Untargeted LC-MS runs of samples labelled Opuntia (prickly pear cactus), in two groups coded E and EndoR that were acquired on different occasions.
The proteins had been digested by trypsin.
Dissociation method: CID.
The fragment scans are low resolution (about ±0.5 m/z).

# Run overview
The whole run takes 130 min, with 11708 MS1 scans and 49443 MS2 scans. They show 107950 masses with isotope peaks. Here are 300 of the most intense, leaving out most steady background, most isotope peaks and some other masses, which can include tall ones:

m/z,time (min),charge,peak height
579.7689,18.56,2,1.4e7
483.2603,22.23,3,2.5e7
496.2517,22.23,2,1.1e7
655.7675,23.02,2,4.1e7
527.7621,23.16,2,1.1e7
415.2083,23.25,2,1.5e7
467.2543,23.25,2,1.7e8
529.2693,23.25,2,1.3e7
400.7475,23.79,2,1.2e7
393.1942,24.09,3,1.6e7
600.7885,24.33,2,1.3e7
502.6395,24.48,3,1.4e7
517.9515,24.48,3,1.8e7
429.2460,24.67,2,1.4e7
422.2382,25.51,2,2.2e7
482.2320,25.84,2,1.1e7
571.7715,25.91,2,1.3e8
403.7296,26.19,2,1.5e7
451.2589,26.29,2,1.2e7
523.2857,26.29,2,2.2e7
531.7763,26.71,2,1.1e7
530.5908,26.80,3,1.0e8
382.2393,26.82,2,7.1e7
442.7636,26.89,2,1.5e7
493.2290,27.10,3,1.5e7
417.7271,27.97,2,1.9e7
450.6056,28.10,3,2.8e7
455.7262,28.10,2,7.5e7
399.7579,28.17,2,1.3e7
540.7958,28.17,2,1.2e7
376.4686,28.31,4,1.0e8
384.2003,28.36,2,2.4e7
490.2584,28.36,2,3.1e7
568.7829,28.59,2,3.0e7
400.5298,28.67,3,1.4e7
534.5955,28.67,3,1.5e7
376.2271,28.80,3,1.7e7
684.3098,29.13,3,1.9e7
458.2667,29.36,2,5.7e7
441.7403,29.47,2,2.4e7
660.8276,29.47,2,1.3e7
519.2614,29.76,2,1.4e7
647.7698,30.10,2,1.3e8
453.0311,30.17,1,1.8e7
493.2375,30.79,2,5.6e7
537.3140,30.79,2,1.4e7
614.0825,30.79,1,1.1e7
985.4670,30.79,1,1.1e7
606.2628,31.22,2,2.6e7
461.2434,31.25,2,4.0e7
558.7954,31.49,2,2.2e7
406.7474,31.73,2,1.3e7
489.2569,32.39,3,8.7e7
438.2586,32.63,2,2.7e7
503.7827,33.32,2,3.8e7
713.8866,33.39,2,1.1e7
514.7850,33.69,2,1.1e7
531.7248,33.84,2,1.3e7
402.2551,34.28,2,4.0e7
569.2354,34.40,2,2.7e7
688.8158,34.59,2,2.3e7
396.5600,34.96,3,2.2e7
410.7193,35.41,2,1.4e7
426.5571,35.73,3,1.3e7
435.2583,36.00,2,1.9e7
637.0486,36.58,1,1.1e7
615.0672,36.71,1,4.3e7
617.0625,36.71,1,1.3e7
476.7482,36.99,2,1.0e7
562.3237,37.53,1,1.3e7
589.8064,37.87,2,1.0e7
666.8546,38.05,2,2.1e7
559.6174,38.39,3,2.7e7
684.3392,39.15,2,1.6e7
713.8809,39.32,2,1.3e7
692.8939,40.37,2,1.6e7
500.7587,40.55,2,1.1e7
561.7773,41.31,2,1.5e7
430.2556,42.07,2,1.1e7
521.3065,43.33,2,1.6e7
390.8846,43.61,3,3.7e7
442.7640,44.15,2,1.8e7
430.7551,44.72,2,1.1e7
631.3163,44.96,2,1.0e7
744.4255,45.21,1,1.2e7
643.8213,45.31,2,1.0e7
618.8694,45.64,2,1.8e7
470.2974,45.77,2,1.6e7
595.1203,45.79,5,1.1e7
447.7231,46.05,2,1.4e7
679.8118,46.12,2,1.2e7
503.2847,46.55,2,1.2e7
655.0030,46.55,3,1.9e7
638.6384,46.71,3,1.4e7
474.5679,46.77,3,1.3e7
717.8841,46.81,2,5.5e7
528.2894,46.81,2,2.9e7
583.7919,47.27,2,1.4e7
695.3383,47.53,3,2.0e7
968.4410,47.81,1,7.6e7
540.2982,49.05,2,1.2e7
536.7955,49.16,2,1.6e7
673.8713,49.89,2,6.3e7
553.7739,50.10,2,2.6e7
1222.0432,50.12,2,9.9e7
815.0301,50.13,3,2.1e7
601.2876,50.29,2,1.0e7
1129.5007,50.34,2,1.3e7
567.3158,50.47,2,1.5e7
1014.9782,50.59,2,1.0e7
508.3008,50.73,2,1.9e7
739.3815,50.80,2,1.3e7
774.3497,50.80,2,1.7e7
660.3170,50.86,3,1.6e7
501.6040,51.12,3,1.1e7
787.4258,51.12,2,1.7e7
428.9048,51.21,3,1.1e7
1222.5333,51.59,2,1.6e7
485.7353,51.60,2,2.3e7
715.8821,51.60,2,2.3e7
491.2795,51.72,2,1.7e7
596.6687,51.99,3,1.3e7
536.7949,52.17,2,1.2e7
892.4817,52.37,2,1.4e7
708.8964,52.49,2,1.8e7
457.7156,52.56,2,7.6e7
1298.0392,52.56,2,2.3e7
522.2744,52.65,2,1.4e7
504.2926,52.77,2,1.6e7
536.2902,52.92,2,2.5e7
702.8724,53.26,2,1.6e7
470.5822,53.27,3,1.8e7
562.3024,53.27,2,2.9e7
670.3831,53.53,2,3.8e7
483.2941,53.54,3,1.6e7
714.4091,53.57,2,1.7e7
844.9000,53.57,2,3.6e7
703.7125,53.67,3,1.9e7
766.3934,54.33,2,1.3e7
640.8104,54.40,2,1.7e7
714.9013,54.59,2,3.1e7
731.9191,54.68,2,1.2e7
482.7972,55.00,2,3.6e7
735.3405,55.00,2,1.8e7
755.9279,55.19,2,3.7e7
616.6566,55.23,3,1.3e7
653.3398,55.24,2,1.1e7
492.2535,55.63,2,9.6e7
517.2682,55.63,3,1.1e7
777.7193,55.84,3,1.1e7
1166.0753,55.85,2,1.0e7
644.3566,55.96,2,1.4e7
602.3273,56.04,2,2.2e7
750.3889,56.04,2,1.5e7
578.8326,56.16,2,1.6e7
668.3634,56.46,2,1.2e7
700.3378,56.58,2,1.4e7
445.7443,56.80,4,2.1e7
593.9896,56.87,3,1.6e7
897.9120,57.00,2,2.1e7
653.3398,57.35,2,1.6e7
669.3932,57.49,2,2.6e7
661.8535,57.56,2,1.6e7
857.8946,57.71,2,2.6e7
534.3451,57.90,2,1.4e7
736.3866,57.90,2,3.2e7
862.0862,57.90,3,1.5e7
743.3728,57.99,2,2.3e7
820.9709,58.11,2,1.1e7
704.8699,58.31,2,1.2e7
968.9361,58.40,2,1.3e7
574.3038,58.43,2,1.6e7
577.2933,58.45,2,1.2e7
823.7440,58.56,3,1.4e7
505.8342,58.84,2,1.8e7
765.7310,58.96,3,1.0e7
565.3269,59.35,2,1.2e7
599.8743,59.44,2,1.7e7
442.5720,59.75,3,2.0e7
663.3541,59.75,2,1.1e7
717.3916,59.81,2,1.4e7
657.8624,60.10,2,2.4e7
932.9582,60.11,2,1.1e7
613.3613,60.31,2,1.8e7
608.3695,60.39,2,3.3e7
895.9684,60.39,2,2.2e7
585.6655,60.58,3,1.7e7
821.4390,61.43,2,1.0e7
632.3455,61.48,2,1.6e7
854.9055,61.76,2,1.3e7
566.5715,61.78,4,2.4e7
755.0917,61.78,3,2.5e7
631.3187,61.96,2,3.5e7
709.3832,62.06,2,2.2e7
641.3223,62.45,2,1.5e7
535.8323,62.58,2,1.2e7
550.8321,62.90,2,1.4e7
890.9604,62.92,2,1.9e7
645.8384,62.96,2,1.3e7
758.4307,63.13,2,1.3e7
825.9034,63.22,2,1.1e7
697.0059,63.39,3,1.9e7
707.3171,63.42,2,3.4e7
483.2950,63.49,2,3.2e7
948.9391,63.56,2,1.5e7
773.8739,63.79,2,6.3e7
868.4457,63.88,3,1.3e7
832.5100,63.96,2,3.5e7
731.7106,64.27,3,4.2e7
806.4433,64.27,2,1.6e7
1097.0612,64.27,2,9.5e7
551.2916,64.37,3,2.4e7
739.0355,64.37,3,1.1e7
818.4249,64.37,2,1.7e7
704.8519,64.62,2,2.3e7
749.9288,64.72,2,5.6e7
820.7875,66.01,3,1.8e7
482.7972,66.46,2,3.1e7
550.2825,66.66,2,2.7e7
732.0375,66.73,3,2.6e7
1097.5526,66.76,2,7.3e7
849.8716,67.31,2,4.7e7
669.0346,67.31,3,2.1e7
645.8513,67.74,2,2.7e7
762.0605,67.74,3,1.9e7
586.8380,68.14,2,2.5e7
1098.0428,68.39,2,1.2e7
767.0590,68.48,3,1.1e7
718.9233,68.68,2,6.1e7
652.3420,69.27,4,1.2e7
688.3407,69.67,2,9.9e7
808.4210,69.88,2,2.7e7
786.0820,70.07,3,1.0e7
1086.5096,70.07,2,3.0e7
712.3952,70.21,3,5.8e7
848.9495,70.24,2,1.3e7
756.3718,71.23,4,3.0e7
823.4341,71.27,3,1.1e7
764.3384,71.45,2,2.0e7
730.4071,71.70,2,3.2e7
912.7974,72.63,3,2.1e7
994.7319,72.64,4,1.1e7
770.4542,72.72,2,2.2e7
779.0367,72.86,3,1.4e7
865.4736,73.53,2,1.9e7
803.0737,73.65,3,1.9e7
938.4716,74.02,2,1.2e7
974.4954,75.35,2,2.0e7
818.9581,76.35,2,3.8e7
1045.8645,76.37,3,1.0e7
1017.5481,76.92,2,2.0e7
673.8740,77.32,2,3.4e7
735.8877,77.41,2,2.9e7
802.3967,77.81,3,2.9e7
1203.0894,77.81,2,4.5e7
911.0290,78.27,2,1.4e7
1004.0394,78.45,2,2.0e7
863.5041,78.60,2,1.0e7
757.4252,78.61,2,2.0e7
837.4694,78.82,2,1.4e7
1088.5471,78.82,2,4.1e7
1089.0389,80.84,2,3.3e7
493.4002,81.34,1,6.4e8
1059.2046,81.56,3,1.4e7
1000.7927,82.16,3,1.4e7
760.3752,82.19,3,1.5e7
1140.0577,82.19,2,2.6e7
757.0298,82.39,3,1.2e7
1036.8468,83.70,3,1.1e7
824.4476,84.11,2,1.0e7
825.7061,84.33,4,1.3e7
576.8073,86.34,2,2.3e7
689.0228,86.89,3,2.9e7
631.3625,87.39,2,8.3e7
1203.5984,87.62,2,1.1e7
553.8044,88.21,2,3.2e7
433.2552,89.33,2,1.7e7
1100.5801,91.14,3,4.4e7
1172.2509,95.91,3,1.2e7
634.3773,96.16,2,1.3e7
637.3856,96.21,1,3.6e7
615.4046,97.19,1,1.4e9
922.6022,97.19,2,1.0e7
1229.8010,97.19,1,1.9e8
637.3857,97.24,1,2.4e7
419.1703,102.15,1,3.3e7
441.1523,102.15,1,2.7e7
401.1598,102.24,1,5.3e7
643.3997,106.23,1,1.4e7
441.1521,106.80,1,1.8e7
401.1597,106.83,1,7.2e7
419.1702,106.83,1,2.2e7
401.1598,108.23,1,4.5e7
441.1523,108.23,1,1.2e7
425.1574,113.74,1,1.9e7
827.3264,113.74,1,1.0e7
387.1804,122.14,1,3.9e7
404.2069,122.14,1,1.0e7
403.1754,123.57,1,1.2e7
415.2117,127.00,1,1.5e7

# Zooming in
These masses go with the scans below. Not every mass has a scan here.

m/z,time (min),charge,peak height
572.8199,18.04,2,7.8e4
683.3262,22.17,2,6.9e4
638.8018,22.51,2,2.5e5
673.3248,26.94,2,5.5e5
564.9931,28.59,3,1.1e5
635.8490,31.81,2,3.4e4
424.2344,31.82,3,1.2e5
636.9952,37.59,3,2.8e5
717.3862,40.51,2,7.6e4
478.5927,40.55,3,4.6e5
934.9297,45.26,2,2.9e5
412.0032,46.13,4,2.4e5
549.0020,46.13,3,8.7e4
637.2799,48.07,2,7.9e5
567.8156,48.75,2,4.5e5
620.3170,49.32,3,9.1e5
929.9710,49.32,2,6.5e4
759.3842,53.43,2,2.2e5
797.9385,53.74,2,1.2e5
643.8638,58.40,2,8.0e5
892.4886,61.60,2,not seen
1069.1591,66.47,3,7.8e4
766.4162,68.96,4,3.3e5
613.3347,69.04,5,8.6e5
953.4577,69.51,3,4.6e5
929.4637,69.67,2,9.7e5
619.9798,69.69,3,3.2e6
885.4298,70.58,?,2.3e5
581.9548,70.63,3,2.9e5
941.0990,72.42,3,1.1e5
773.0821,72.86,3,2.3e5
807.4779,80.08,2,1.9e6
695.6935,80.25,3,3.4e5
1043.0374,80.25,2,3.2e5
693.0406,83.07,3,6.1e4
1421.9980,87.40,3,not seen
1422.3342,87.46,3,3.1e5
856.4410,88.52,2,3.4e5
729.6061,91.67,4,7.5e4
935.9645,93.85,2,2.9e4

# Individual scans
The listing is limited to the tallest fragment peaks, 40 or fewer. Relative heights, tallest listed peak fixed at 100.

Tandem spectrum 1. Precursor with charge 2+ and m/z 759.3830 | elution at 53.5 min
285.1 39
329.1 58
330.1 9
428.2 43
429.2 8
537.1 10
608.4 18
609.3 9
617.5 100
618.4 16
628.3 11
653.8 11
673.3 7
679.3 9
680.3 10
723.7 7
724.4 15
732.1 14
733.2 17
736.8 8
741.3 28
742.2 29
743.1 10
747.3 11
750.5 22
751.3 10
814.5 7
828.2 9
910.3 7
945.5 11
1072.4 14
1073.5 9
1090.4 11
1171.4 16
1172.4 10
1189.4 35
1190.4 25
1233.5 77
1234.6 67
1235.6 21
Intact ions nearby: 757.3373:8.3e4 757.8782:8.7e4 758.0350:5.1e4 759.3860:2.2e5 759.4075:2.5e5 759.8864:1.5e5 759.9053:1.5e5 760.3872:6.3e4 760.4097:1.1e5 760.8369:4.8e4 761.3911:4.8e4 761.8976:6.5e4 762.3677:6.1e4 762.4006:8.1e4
Marked peaks:
- 329.1: y3
- 428.2: y4
- 628.3: y6
- 814.5: y7
- 680.3: y12++
- 1090.4: b10
- 1189.4: b11
- 1072.4: b10-H2O
- 750.5: precursor-H2O++
- 429.2: y4 isotope
- 1073.5: b10-H2O isotope
- 1190.4: b11 isotope
Putative peptide: SAEVSTEWSIVPGR, probability 0.80; else another sequence or form, probability 0.20

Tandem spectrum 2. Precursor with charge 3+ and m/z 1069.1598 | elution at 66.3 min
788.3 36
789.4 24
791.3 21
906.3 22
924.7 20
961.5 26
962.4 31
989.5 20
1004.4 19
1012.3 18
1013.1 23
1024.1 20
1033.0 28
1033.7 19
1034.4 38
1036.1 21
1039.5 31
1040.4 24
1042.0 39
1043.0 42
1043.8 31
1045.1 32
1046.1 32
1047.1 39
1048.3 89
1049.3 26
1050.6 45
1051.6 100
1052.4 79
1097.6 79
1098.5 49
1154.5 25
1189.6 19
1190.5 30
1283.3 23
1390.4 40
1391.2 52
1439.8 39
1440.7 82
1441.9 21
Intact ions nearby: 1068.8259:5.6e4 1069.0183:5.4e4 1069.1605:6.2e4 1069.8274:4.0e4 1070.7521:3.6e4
Marked peaks:
- 788.3: y7
- 1034.4: y9
- 1004.4: y17++
- 1048.3: y18++
- 1097.6: y19++
- 1154.5: y20++
- 1189.6: y21++
- 1390.4: y24++
- 1439.8: y25++
- 1012.3: y27+++
- 1036.1: y28+++
- 962.4: b18++
Putative peptide: VAGVVTNWALVSMNHDTQSC(+57.02)MDPNVMEAK via the M+1 peak, probability 0.90

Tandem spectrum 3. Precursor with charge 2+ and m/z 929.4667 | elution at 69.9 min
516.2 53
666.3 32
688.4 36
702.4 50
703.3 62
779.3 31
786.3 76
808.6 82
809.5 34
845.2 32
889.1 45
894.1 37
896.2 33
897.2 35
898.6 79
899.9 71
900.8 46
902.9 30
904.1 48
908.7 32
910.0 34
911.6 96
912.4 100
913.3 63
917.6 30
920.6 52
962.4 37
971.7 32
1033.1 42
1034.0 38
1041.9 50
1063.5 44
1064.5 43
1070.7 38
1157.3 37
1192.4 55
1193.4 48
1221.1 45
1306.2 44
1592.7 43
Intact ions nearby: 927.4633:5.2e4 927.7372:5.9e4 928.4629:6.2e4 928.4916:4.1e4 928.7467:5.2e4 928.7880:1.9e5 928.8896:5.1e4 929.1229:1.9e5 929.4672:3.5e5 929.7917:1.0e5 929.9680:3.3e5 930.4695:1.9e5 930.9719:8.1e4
Marked peaks:
- 516.2: y5
- 702.4: y6
- 962.4: y8
- 1063.5: y9
- 1192.4: y10
- 666.3: b6
- 896.2: b8
- 920.6: precursor-H2O++
- 1193.4: y10 isotope
Putative peptide: HETANIETFLWGVANR, probability 0.90

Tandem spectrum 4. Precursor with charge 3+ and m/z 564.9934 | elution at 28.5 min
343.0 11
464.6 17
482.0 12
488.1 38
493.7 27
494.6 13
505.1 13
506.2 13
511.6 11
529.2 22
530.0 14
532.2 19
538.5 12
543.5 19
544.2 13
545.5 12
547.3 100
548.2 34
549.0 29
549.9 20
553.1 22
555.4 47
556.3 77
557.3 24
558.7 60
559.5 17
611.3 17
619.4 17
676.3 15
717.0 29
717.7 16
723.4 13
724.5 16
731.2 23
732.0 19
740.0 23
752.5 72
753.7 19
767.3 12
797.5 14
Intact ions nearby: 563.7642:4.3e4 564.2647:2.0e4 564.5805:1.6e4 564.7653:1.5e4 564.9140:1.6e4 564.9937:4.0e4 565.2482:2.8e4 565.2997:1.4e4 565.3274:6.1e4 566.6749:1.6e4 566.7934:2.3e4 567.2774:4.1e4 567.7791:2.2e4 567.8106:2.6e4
Marked peaks:
- 767.3: y7
- 555.4: y11++
- 619.4: y12++
- 740.0: y14++
- 797.5: y15++
- 611.3: b12++
- 724.5: b14++
- 556.3: y5-NH3 or a5
Putative peptide: VDQLKPGTSGHTLIVK, probability 0.98

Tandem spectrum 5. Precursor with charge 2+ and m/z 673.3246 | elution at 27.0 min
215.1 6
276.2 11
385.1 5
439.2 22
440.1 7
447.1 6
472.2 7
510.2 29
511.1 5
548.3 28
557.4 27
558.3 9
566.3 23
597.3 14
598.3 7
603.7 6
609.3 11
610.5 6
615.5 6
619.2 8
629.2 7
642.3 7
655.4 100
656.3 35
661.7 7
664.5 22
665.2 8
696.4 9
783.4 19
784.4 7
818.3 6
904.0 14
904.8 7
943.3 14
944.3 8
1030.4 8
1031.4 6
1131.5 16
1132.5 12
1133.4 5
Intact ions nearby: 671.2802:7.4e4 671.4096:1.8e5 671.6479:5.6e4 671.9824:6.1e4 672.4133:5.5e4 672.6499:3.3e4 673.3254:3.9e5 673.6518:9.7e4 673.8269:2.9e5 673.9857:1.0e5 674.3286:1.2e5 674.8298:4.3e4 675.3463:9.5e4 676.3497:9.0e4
Marked peaks:
- 276.2: y2
- 439.2: y3
- 510.2: y4
- 609.3: y5
- 696.4: y6
- 783.4: y7
- 943.3: y8
- 472.2: y8++
- 1030.4: y9
- 1131.5: y10
- 566.3: y10++
- 215.1: b2
- 557.4: y10-H2O++
- 385.1: b4-H2O
- 818.3: b8-H2O
- 664.5: precursor-H2O++
- 440.1: y3 isotope
- 511.1: y4 isotope
- 610.5: y5 isotope
- 784.4: y7 isotope
- 944.3: y8 isotope
- 1031.4: y9 isotope
- 1132.5: y10 isotope
Putative peptide: ITTSC(+57.02)SSVAYTR, probability 0.99

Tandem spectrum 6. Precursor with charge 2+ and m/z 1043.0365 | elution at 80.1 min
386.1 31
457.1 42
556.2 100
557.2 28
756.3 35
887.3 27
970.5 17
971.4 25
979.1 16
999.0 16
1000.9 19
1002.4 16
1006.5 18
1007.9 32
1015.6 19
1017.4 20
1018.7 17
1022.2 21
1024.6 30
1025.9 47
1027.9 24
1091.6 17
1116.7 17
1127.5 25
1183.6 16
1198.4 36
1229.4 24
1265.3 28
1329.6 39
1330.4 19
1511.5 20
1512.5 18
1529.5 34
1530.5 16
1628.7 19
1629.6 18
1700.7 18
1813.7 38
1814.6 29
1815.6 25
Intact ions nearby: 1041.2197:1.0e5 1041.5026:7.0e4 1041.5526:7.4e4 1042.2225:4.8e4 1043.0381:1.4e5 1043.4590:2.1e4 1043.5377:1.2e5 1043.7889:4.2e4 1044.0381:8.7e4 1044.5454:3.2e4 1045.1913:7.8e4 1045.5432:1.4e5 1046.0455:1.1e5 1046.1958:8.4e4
Marked peaks:
- 386.1: y3
- 457.1: y4
- 556.2: y5
- 756.3: y7
- 887.3: y8
- 1229.4: y11
- 979.1: y18++
- 1007.9: y19++
- 971.4: b10
- 1198.4: b12
- 1329.6: b13
- 1529.5: b15
- 1628.7: b16
- 1813.7: b18
- 1511.5: b15-H2O
- 557.2: y5 isotope
- 1330.4: b13 isotope
- 1512.5: b15-H2O isotope
- 1530.5: b15 isotope
- 1629.6: b16 isotope
- 1814.6: b18 isotope
Putative peptide: AGELTAAELDNLMTVVANPR, probability 0.99

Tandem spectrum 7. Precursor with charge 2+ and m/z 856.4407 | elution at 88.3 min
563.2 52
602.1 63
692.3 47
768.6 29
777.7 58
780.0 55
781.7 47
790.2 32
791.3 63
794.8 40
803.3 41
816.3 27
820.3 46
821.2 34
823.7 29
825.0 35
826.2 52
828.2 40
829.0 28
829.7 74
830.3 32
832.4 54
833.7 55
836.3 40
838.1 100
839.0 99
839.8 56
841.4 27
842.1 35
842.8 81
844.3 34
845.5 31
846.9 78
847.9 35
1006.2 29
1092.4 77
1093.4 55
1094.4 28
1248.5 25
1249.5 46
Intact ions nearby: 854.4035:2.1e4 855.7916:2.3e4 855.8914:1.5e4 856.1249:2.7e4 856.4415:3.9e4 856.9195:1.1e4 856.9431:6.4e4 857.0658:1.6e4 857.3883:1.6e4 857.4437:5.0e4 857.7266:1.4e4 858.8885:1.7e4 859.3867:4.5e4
Marked peaks:
- 563.2: y4
- 692.3: y5
- 791.3: y6
- 1092.4: y9
- 1248.5: y11
- 768.6: y14-H2O++
- 602.1: b7-H2O
- 1093.4: y9 isotope
Putative peptide: SATGFGVSTLVEWVMK, probability 0.90

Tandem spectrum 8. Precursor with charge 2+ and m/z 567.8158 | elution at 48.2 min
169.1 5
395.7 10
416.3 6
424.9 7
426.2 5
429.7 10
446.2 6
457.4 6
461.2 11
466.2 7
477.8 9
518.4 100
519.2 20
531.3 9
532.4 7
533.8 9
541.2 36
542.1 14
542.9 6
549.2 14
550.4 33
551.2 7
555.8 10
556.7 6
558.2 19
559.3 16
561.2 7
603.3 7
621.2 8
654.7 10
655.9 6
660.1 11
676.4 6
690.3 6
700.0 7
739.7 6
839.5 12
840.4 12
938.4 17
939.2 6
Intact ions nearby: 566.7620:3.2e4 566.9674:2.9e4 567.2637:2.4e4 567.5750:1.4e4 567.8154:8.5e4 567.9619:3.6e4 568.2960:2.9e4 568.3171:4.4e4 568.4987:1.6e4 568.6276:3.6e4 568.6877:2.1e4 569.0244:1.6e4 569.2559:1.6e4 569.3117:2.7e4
Marked peaks:
- 466.2: y4
- 839.5: y7
- 938.4: y8
- 518.4: y9++
- 561.2: y5-H2O
- 169.1: a2
- 939.2: y8 isotope
Putative peptide: VPVEMIYVGK, probability 0.99

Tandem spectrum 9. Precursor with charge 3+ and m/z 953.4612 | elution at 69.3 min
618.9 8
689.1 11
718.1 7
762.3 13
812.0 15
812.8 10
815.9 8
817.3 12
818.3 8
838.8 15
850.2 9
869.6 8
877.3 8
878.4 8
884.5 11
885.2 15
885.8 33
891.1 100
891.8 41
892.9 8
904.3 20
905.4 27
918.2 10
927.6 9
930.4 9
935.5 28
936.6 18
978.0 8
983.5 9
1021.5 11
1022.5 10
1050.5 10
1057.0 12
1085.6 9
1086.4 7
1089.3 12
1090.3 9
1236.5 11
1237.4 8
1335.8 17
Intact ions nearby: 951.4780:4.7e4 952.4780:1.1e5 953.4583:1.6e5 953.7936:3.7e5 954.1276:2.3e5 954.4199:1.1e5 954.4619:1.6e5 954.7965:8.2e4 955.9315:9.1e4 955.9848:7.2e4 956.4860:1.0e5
Marked peaks:
- 817.3: y8
- 904.3: y9
- 1089.3: y11
- 1236.5: y12
- 618.9: y12++
- 1057.0: y19++
- 1335.8: y24++
- 891.1: y24+++
- 1050.5: b9
- 762.3: b13++
- 812.0: b14++
- 885.8: b15++
- 978.0: b17++
- 1021.5: b18++
- 1085.6: b20++
- 877.3: b8-NH3
- 689.1: y6 or b12++
- 818.3: y8 isotope
- 1090.3: y11 isotope
- 1237.4: y12 isotope
Putative peptide: TSPYGQIFRPDNFVFGQSGAGNNWAK, probability 0.90

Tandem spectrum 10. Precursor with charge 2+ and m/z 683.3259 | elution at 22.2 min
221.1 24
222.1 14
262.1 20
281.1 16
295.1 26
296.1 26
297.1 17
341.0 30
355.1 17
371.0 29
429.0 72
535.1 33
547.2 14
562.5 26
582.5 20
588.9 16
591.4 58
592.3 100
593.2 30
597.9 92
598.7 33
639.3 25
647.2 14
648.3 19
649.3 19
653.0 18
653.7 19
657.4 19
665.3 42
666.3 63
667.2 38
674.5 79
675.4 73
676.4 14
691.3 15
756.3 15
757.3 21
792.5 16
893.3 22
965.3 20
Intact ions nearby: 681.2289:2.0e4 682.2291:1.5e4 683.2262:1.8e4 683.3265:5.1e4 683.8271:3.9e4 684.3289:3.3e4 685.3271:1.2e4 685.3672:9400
Marked peaks:
- 262.1: y2
- 535.1: y5
- 592.3: y6
- 691.3: y7
- 792.5: y8
- 893.3: y9
- 591.4: y11++
- 756.3: b7-H2O
- 757.3: b7-NH3
- 674.5: precursor-H2O++
- 593.2: y6 isotope
Putative peptide: LAC(+57.02)QTTVGSADSR, probability 0.99

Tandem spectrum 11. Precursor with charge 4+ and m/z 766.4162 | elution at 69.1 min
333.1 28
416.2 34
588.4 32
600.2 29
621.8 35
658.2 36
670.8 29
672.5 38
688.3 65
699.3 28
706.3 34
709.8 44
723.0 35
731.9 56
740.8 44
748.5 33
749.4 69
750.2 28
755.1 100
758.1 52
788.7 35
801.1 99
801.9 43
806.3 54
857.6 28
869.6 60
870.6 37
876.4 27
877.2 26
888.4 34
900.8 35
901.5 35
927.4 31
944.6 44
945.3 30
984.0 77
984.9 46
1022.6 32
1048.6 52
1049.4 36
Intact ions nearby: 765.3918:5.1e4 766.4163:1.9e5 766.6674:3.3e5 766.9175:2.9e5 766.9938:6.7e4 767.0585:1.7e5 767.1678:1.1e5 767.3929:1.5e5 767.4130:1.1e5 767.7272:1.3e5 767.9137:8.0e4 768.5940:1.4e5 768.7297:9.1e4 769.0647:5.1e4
Marked peaks:
- 416.2: y4
- 600.2: y6
- 699.3: y7
- 1048.6: y10
- 801.1: y15++
- 857.6: y16++
- 944.6: y18++
- 1022.6: y20++
- 984.0: y28+++
- 588.4: b11++
- 731.9: b14++
- 672.5: b19+++ or y13++
- 1049.4: y10 isotope
Putative peptide: LNHHLSGLFGVSSLAWTGHLVHVAIPGSR, probability 0.90

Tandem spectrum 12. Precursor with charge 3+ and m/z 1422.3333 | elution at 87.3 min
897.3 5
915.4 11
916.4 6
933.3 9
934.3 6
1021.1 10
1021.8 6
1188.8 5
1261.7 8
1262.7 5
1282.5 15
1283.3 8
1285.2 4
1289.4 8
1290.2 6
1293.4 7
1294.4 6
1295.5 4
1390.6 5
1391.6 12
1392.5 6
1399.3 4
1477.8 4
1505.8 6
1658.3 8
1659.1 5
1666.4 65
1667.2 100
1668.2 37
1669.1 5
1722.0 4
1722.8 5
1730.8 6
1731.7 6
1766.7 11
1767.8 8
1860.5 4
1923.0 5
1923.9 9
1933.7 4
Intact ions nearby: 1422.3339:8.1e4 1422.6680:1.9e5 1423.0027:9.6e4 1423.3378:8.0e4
Marked peaks:
- 1293.4: y10
- 1021.1: y17++
- 1285.2: y22++
- 1391.6: y24++
- 1666.4: y30++
- 1730.8: y31++
- 1766.7: y32++
- 933.3: b10
- 1282.5: y36-H2O+++
- 915.4: b10-H2O
- 916.4: b10-H2O isotope
- 934.3: b10 isotope
- 1294.4: y10 isotope
Putative peptide: LTSVFGGAAEPPQGGNPDSNTLISDMTTVIC(+57.02)LDDYHSLDR via the M+1 peak, probability 0.55; else another sequence or form, probability 0.45

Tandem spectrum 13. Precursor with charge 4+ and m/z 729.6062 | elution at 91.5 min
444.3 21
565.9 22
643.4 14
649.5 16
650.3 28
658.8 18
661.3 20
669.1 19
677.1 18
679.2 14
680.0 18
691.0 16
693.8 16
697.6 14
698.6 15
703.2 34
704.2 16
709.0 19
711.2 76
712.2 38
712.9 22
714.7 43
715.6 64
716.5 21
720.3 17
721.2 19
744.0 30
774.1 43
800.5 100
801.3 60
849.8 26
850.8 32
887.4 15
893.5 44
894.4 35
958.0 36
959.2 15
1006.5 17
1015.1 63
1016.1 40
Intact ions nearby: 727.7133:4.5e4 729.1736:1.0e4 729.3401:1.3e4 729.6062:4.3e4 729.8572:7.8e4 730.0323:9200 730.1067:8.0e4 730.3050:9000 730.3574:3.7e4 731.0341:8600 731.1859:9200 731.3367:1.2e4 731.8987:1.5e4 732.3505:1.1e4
Marked peaks:
- 744.0: y13++
- 800.5: y14++
- 849.8: y15++
- 893.5: y16++
- 958.0: y17++
- 1015.1: y18++
- 677.1: y18+++
- 774.1: b7
- 887.4: b8
- 444.3: b8++
- 565.9: b10++
- 658.8: b12++
- 715.6: b13++
- 661.3: y5 or b6
Putative peptide: GHSYSEIINESVIEAVDSLNPFMHAR, probability 0.90

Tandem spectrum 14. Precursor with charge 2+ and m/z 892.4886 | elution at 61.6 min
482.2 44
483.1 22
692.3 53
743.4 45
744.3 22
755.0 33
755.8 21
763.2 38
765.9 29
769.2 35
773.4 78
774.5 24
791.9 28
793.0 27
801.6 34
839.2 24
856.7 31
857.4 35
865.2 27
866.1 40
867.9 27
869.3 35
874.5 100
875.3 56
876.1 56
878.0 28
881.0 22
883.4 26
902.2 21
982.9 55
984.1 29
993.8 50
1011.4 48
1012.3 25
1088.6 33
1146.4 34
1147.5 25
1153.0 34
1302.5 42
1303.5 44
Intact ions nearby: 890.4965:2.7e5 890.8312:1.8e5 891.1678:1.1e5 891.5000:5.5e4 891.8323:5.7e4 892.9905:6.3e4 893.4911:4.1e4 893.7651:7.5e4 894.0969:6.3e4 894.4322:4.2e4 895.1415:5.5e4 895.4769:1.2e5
Marked peaks:
- 773.4: y7
- 902.2: y8
- 1146.4: y10
- 1302.5: y12
- 857.4: y16++
- 482.2: b5
- 1011.4: b10
- 883.4: precursor-H2O++
- 774.5: y7 isotope
- 1012.3: b10 isotope
- 1147.5: y10 isotope
Putative peptide: AIIAIGVDEEPSTEVLK, probability 0.90

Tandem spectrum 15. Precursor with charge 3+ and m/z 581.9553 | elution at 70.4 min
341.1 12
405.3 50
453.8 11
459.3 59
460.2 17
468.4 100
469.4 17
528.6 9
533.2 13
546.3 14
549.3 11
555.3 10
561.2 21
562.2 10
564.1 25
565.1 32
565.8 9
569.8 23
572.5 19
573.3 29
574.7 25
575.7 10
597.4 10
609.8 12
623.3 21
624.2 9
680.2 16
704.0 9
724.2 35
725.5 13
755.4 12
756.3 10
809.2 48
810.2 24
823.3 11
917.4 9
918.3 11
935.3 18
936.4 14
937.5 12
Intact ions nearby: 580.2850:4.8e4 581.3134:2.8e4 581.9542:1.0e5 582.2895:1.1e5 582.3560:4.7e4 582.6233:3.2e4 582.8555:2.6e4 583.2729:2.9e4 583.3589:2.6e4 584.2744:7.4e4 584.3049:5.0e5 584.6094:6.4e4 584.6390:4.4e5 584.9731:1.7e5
Marked peaks:
- 533.2: y5
- 680.2: y6
- 935.3: y9
- 468.4: y9++
- 561.2: y10++
- 623.3: b5
- 809.2: b6
- 405.3: b6++
- 453.8: b7++
- 597.4: b10-H2O++
- 624.2: b5 isotope
- 810.2: b6 isotope
Putative peptide: RGFDFWPGTFGELSK, probability 0.90

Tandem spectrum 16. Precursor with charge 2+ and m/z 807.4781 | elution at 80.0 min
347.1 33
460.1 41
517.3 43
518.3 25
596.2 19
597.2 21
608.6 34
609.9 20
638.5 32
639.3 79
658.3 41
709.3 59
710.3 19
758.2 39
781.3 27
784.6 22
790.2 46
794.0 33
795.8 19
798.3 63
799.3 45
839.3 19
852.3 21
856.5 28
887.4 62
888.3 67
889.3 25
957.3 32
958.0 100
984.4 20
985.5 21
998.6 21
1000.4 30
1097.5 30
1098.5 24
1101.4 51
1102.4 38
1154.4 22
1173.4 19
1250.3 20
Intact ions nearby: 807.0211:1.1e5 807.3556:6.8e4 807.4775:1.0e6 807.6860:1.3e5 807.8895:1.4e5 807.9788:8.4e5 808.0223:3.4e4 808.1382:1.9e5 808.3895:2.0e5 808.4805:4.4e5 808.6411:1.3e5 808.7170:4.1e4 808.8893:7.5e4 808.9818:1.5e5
Marked peaks:
- 347.1: y3
- 460.1: y4
- 517.3: y5
- 758.2: y7
- 887.4: y8
- 1000.4: y9
- 1101.4: y10
- 856.5: b9
- 984.4: b10
- 1097.5: b11
- 1154.4: b12
- 596.2: b7-H2O
- 597.2: b7-NH3
- 709.3: b8-H2O
- 798.3: precursor-H2O++
- 710.3: b8-H2O isotope
- 1098.5: b11 isotope
- 1102.4: y10 isotope
Putative peptide: AGLSLATIEQLGLLSK, probability 0.99

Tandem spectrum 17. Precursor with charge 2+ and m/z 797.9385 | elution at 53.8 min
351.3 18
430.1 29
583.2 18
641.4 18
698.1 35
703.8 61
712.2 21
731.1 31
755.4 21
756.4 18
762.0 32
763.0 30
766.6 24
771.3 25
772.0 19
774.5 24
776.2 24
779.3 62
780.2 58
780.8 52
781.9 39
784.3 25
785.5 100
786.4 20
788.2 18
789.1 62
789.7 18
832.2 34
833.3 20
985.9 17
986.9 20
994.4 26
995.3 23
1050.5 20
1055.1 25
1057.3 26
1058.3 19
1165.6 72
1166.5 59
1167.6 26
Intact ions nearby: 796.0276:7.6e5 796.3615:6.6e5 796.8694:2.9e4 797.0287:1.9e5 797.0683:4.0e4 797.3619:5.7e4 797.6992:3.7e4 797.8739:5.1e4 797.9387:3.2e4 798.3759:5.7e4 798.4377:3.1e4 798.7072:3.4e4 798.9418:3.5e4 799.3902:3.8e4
Marked peaks:
- 755.4: y7
- 1165.6: y11
- 583.2: y11++
- 698.1: y13++
- 1050.5: y10-H2O
- 430.1: b4 or y4
- 789.1: precursor-H2O++
- 789.7: precursor-NH3++
- 1166.5: y11 isotope
Putative peptide: AEQTPEALDPIIVAK, probability 0.90

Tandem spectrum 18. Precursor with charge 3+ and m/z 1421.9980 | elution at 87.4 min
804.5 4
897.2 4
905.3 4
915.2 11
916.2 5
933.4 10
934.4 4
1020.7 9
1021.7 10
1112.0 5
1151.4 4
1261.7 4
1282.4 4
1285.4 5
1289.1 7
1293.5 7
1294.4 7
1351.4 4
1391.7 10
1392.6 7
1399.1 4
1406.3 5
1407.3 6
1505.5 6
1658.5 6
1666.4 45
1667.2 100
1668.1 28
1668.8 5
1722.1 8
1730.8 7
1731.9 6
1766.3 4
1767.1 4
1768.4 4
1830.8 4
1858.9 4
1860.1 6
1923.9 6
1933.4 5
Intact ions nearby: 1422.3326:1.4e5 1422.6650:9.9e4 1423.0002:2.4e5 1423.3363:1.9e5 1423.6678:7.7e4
Marked peaks:
- 905.3: y7
- 1293.5: y10
- 1406.3: y11
- 1666.4: y30++
- 1730.8: y31++
- 1766.3: y32++
- 1858.9: y35++
- 804.5: b9
- 933.4: b10
- 915.2: b10-H2O
- 1020.7: y17++ or y8
- 1722.1: y31-NH3++ or y31-H2O++
- 916.2: b10-H2O isotope
- 934.4: b10 isotope
Putative peptide: LTSVFGGAAEPPQGGNPDSNTLISDMTTVIC(+57.02)LDDYHSLDR, probability 0.90

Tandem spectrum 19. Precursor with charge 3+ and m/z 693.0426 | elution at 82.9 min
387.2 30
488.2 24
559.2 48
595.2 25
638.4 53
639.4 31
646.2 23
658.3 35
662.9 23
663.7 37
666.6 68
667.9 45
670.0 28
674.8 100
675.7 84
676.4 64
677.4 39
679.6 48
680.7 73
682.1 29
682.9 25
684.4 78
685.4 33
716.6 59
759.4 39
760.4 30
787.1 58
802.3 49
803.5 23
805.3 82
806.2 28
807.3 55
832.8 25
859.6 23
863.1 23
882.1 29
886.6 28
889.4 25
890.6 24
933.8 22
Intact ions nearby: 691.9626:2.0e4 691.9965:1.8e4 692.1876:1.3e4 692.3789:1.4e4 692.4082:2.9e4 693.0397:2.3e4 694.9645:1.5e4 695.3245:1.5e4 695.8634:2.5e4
Marked peaks:
- 387.2: y3
- 488.2: y4
- 559.2: y5
- 646.2: y6
- 802.3: y8
- 889.4: y9
- 595.2: b11++
- 638.4: b12++
- 666.6: b13++
- 716.6: b14++
- 886.6: b18-H2O++
- 803.5: y8 isotope
Putative peptide: IMQQEGVAALFSGVSATVLR, probability 0.90

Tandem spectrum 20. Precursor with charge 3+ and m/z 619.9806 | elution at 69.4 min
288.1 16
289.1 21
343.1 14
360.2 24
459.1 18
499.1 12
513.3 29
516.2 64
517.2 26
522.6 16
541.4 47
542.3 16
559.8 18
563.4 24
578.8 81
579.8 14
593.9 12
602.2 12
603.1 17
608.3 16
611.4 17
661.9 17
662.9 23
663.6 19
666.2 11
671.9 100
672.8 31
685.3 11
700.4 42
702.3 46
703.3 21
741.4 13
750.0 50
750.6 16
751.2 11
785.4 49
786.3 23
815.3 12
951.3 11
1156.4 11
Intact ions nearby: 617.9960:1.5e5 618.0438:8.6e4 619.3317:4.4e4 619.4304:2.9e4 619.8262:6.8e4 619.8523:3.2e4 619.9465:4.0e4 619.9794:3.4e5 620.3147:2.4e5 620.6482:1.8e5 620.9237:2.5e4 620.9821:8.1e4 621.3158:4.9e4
Same neutral mass as scan 3, in a different charge state. Shared peaks include that scan's b6, y5 and y6.
Marked peaks:
- 289.1: y2
- 360.2: y3
- 459.1: y4
- 516.2: y5
- 702.3: y6
- 815.3: y7
- 666.2: b6
- 522.6: b9++
- 1156.4: b10
- 578.8: b10++
- 671.9: b11++
- 700.4: b12++
- 750.0: b13++
- 785.4: b14++
- 343.1: y3-NH3
- 499.1: y5-NH3
- 685.3: y6-NH3
- 513.3: b9-H2O++
- 662.9: b11-H2O++
- 517.2: y5 isotope
- 703.3: y6 isotope
Putative peptide: HETANIETFLWGVANR, probability 0.90

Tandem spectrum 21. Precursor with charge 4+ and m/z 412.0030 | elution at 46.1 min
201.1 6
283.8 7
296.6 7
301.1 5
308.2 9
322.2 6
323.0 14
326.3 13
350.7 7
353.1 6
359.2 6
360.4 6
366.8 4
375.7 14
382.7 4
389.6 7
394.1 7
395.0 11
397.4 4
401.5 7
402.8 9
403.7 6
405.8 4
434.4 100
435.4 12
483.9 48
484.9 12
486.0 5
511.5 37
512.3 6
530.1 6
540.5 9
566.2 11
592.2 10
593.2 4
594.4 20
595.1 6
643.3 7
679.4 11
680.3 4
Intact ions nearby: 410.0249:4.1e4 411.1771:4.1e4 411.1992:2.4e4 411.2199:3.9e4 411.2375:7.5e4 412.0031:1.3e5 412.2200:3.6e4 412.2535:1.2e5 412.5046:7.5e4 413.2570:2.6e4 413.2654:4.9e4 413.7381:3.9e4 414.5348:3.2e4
Marked peaks:
- 359.2: y3
- 405.8: y7++
- 434.4: y8++
- 483.9: y9++
- 323.0: y9+++
- 540.5: y10++
- 511.5: y14+++
- 201.1: b2
- 566.2: b5
- 594.4: b11++
- 679.4: b6 or b13++
Putative peptide: LSHLDIVGRPVVALR, probability 0.99

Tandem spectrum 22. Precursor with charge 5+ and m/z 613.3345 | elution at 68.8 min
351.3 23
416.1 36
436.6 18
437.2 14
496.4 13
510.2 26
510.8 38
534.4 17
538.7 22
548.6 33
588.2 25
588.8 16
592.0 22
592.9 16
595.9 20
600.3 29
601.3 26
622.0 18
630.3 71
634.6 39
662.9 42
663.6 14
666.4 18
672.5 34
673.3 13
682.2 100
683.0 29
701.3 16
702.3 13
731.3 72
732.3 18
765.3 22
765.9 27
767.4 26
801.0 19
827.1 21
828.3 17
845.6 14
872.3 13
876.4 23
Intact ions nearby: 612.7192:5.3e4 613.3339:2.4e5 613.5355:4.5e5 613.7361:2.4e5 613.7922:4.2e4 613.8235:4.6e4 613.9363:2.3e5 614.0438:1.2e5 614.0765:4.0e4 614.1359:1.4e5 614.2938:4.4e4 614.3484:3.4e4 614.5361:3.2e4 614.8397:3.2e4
Same neutral mass as scan 11, at another charge and at about the same time. Recurring here: scan 11's y4, y6 and y15++.
Marked peaks:
- 416.1: y4
- 600.3: y6
- 622.0: y12++
- 765.9: y14++
- 801.0: y15++
- 630.3: y18+++
- 682.2: y20+++
- 872.3: b8
- 767.4: b15++
- 672.5: b19+++ or y13++
Putative peptide: LNHHLSGLFGVSSLAWTGHLVHVAIPGSR, probability 0.99

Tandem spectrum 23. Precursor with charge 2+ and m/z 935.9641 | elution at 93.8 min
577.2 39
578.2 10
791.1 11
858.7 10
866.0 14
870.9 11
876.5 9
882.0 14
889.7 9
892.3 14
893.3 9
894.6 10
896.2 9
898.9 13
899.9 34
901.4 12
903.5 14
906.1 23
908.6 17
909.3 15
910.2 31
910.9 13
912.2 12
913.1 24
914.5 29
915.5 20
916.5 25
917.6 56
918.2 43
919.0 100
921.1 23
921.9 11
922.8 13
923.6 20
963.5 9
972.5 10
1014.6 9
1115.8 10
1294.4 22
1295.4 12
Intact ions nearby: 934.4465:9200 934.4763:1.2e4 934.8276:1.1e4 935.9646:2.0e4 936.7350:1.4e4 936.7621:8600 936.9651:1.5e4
Marked peaks:
- 577.2: y4
- 921.1: b8
- 1294.4: b11
- 578.2: y4 isotope
- 1295.4: b11 isotope
Putative peptide: DLVFFQNGMLEPWFK, probability 0.60; else another sequence or form, probability 0.40

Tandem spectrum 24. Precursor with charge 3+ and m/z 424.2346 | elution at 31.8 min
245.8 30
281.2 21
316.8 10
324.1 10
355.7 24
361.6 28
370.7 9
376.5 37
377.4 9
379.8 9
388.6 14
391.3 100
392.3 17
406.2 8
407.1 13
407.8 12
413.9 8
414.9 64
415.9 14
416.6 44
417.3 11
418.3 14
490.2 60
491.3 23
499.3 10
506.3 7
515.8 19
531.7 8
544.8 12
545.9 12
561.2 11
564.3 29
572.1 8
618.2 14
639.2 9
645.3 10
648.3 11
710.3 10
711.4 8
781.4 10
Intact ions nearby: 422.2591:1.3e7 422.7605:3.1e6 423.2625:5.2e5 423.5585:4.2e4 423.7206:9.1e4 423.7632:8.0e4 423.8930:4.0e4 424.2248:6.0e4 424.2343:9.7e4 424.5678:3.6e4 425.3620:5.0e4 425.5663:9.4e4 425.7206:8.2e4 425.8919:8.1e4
Marked peaks:
- 490.2: y4
- 561.2: y5
- 281.2: y5++
- 316.8: y6++
- 572.1: y11++
- 639.2: b6
- 710.3: b7
- 355.7: b7++
- 781.4: b8
- 391.3: b8++
- 245.8: y2 or y4++
- 418.3: precursor-H2O+++
- 491.3: y4 isotope
Putative peptide: KNLDPAAAPFAR, probability 0.98

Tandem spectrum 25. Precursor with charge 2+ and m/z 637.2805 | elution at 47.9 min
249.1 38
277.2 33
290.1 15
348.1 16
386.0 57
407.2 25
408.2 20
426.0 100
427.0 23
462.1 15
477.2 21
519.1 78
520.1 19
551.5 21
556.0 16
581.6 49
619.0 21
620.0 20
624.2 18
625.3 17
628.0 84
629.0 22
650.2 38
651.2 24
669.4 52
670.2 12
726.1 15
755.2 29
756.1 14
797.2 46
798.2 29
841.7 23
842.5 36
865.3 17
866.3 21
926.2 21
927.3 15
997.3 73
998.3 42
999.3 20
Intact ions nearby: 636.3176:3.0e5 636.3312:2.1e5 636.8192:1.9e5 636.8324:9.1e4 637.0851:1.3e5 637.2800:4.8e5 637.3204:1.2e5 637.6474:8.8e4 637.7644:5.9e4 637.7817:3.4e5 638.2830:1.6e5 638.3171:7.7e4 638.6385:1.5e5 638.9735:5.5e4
Marked peaks:
- 290.1: y2
- 462.1: y4
- 519.1: y5
- 650.2: y6
- 797.2: y7
- 926.2: y8
- 997.3: y9
- 277.2: b2
- 348.1: b3
- 477.2: b4
- 624.2: b5
- 755.2: b6
- 249.1: a2
- 628.0: precursor-H2O++
- 520.1: y5 isotope
- 756.1: b6 isotope
- 798.2: y7 isotope
- 927.3: y8 isotope
- 998.3: y9 isotope
Putative peptide: YLAEFMGGDDR, probability 0.99

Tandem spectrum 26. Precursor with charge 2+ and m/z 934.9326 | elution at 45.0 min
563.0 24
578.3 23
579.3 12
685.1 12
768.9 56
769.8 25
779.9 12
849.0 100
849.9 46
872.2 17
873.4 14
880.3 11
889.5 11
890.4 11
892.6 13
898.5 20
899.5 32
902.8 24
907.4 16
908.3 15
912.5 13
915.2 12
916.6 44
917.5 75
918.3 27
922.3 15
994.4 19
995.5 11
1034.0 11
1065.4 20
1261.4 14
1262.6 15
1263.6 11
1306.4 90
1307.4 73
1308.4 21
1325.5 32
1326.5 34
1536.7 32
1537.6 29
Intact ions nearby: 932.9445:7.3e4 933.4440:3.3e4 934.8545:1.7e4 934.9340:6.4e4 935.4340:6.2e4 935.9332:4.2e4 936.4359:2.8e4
Marked peaks:
- 578.3: y5
- 907.4: y8
- 994.4: y9
- 1065.4: y10
- 1325.5: y12
- 1536.7: y14
- 768.9: y14++
- 849.0: y15++
- 995.5: y9 isotope
- 1537.6: y14 isotope
Putative peptide: TAC(+57.02)PNPYASESISLAC(+57.02)K, probability 0.90

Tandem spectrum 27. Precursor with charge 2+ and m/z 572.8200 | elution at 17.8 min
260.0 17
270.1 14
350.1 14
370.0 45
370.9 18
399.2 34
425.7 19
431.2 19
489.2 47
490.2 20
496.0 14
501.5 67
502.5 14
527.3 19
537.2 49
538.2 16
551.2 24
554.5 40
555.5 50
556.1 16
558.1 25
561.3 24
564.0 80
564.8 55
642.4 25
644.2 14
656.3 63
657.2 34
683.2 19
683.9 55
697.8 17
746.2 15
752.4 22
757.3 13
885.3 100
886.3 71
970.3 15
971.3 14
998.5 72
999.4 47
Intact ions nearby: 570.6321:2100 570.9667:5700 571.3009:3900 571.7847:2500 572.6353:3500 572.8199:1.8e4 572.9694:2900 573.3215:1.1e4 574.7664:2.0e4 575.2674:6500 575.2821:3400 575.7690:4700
Marked peaks:
- 260.0: y2
- 489.2: y4
- 746.2: y6
- 270.1: b2
- 399.2: b3
- 527.3: b4
- 656.3: b5
- 757.3: b6
- 885.3: b7
- 998.5: b8
- 564.0: precursor-H2O++
- 490.2: y4 isotope
- 657.2: b5 isotope
- 886.3: b7 isotope
- 999.4: b8 isotope
Putative peptide: RLEQETQIK, probability 0.99

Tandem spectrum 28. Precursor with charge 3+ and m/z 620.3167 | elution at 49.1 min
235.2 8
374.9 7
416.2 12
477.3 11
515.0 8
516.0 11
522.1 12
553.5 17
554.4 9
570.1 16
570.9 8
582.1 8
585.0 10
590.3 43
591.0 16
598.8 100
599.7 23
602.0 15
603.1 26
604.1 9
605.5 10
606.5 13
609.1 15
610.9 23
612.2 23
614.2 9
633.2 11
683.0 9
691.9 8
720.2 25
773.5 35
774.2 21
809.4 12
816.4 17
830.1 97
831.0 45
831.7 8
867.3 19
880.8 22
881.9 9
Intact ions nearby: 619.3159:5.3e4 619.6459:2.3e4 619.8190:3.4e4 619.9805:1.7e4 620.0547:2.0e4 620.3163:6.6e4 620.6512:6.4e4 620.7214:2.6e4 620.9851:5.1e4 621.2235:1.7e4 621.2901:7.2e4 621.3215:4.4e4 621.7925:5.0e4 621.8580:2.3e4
Marked peaks:
- 816.4: y7
- 691.9: y12++
- 773.5: y13++
- 830.1: y14++
- 880.8: y15++
- 477.3: b4
- 605.5: b5
- 720.2: b6
- 522.1: b9++
Putative peptide: VTLYQDSHVPDNFVPK, probability 0.99

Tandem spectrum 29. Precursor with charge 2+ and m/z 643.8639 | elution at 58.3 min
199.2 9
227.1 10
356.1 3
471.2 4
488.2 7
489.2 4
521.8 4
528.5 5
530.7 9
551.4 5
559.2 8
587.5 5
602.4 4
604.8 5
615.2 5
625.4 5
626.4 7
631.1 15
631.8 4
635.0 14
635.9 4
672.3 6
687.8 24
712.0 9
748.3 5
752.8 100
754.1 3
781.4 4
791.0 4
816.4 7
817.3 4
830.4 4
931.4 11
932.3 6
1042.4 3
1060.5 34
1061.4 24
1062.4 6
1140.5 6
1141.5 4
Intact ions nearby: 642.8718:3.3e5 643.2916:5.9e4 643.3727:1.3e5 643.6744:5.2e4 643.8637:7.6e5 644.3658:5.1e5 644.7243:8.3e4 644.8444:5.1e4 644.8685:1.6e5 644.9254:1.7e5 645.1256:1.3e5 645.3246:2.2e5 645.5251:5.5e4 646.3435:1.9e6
Marked peaks:
- 488.2: y4
- 559.2: y5
- 672.3: y6
- 816.4: y8
- 931.4: y9
- 1060.5: y10
- 530.7: y10++
- 227.1: b2
- 356.1: b3
- 615.2: b6
- 1140.5: b11
- 1042.4: y10-H2O
- 781.4: b8-H2O
- 199.2: a2
- 635.0: precursor-H2O++
- 817.3: y8 isotope
- 932.3: y9 isotope
- 1061.4: y10 isotope
- 1141.5: b11 isotope
Putative peptide: LIEDGSLAELVK, probability 0.99

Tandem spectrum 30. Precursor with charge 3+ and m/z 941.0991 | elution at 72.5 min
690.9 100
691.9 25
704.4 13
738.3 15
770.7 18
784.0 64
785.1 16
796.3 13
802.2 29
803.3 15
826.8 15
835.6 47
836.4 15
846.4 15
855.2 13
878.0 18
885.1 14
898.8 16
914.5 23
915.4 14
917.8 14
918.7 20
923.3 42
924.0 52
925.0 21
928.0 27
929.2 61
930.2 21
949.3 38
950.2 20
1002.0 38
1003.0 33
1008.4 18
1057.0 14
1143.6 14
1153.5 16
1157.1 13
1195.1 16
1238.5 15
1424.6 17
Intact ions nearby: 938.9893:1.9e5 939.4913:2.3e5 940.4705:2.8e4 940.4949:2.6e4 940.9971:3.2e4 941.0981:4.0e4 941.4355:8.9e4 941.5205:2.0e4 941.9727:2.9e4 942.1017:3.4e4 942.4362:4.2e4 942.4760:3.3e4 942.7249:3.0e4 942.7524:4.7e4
Marked peaks: nothing assigned
Putative peptide: unidentified

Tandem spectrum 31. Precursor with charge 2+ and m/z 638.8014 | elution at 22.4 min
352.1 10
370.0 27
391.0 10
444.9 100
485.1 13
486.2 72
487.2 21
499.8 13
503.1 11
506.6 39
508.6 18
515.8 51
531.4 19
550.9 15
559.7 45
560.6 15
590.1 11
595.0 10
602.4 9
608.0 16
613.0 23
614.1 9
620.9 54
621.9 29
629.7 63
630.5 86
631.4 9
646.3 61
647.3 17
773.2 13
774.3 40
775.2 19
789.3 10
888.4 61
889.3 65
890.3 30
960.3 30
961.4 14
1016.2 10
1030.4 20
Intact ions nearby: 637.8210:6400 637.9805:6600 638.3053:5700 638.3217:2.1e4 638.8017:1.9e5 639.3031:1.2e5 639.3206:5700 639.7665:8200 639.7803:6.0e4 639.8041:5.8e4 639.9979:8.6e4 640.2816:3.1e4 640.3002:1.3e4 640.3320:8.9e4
Marked peaks:
- 486.2: y4
- 646.3: y5
- 774.3: y6
- 889.3: y7
- 960.3: y8
- 531.4: y9++
- 559.7: y10++
- 503.1: b6
- 888.4: b9
- 370.0: b5-H2O
- 485.1: b6-H2O
- 773.2: b8-H2O
- 629.7: precursor-H2O++
- 487.2: y4 isotope
- 647.3: y5 isotope
- 775.2: y6 isotope
- 890.3: y7 isotope
- 961.4: y8 isotope
Putative peptide: GTGTAN(+0.98)QC(+57.02)PTIR, probability 0.75; else GTGTANQ(+0.98)C(+57.02)PTIR, probability 0.25
These differ only in where the modification sits.

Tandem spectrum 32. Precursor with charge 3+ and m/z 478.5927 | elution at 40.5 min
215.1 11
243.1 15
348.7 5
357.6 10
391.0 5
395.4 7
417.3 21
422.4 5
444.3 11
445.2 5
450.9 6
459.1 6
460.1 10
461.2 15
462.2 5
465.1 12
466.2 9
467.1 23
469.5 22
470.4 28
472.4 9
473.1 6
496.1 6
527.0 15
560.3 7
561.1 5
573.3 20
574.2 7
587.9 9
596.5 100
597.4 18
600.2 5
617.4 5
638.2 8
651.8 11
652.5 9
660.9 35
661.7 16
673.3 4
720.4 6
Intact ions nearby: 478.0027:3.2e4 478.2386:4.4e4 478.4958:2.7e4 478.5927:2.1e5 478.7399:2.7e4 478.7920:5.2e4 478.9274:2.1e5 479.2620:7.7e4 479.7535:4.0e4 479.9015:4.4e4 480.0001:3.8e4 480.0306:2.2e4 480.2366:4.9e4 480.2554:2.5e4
Marked peaks:
- 444.3: y4
- 573.3: y5
- 720.4: y6
- 596.5: y10++
- 660.9: y11++
- 357.6: b6++
- 215.1: a2
- 574.2: y5 isotope
Putative peptide: IENKNDFELALK, probability 0.99

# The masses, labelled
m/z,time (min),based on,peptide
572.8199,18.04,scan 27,RLEQETQIK
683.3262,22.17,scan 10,LAC(+57.02)QTTVGSADSR
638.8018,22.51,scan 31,GTGTAN(+0.98)QC(+57.02)PTIR (site uncertain)
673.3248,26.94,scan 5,ITTSC(+57.02)SSVAYTR
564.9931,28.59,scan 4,VDQLKPGTSGHTLIVK
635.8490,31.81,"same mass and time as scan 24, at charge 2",KNLDPAAAPFAR
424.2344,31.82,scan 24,KNLDPAAAPFAR
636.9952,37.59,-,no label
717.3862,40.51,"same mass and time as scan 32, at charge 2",IENKNDFELALK
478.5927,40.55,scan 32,IENKNDFELALK
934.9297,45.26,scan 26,TAC(+57.02)PNPYASESISLAC(+57.02)K
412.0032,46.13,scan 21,LSHLDIVGRPVVALR
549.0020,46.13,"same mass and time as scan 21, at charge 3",LSHLDIVGRPVVALR
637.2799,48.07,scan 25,YLAEFMGGDDR
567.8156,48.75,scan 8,VPVEMIYVGK
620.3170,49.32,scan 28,VTLYQDSHVPDNFVPK
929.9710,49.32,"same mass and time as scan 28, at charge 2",VTLYQDSHVPDNFVPK
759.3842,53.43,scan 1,SAEVSTEWSIVPGR (uncertain)
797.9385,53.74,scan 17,AEQTPEALDPIIVAK
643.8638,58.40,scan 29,LIEDGSLAELVK
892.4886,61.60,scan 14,AIIAIGVDEEPSTEVLK
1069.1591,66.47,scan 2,VAGVVTNWALVSMNHDTQSC(+57.02)MDPNVMEAK via the M+1 peak
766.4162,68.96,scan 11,LNHHLSGLFGVSSLAWTGHLVHVAIPGSR
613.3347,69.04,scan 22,LNHHLSGLFGVSSLAWTGHLVHVAIPGSR
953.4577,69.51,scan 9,TSPYGQIFRPDNFVFGQSGAGNNWAK
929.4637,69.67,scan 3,HETANIETFLWGVANR
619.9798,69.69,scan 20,HETANIETFLWGVANR
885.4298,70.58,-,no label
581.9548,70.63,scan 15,RGFDFWPGTFGELSK
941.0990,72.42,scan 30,no label
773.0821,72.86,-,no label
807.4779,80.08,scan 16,AGLSLATIEQLGLLSK
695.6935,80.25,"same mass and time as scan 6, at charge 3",AGELTAAELDNLMTVVANPR
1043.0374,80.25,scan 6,AGELTAAELDNLMTVVANPR
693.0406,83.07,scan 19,IMQQEGVAALFSGVSATVLR
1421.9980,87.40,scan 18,LTSVFGGAAEPPQGGNPDSNTLISDMTTVIC(+57.02)LDDYHSLDR
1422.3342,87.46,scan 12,LTSVFGGAAEPPQGGNPDSNTLISDMTTVIC(+57.02)LDDYHSLDR via the M+1 peak (uncertain)
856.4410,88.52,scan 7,SATGFGVSTLVEWVMK
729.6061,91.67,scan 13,GHSYSEIINESVIEAVDSLNPFMHAR
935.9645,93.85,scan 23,DLVFFQNGMLEPWFK (uncertain)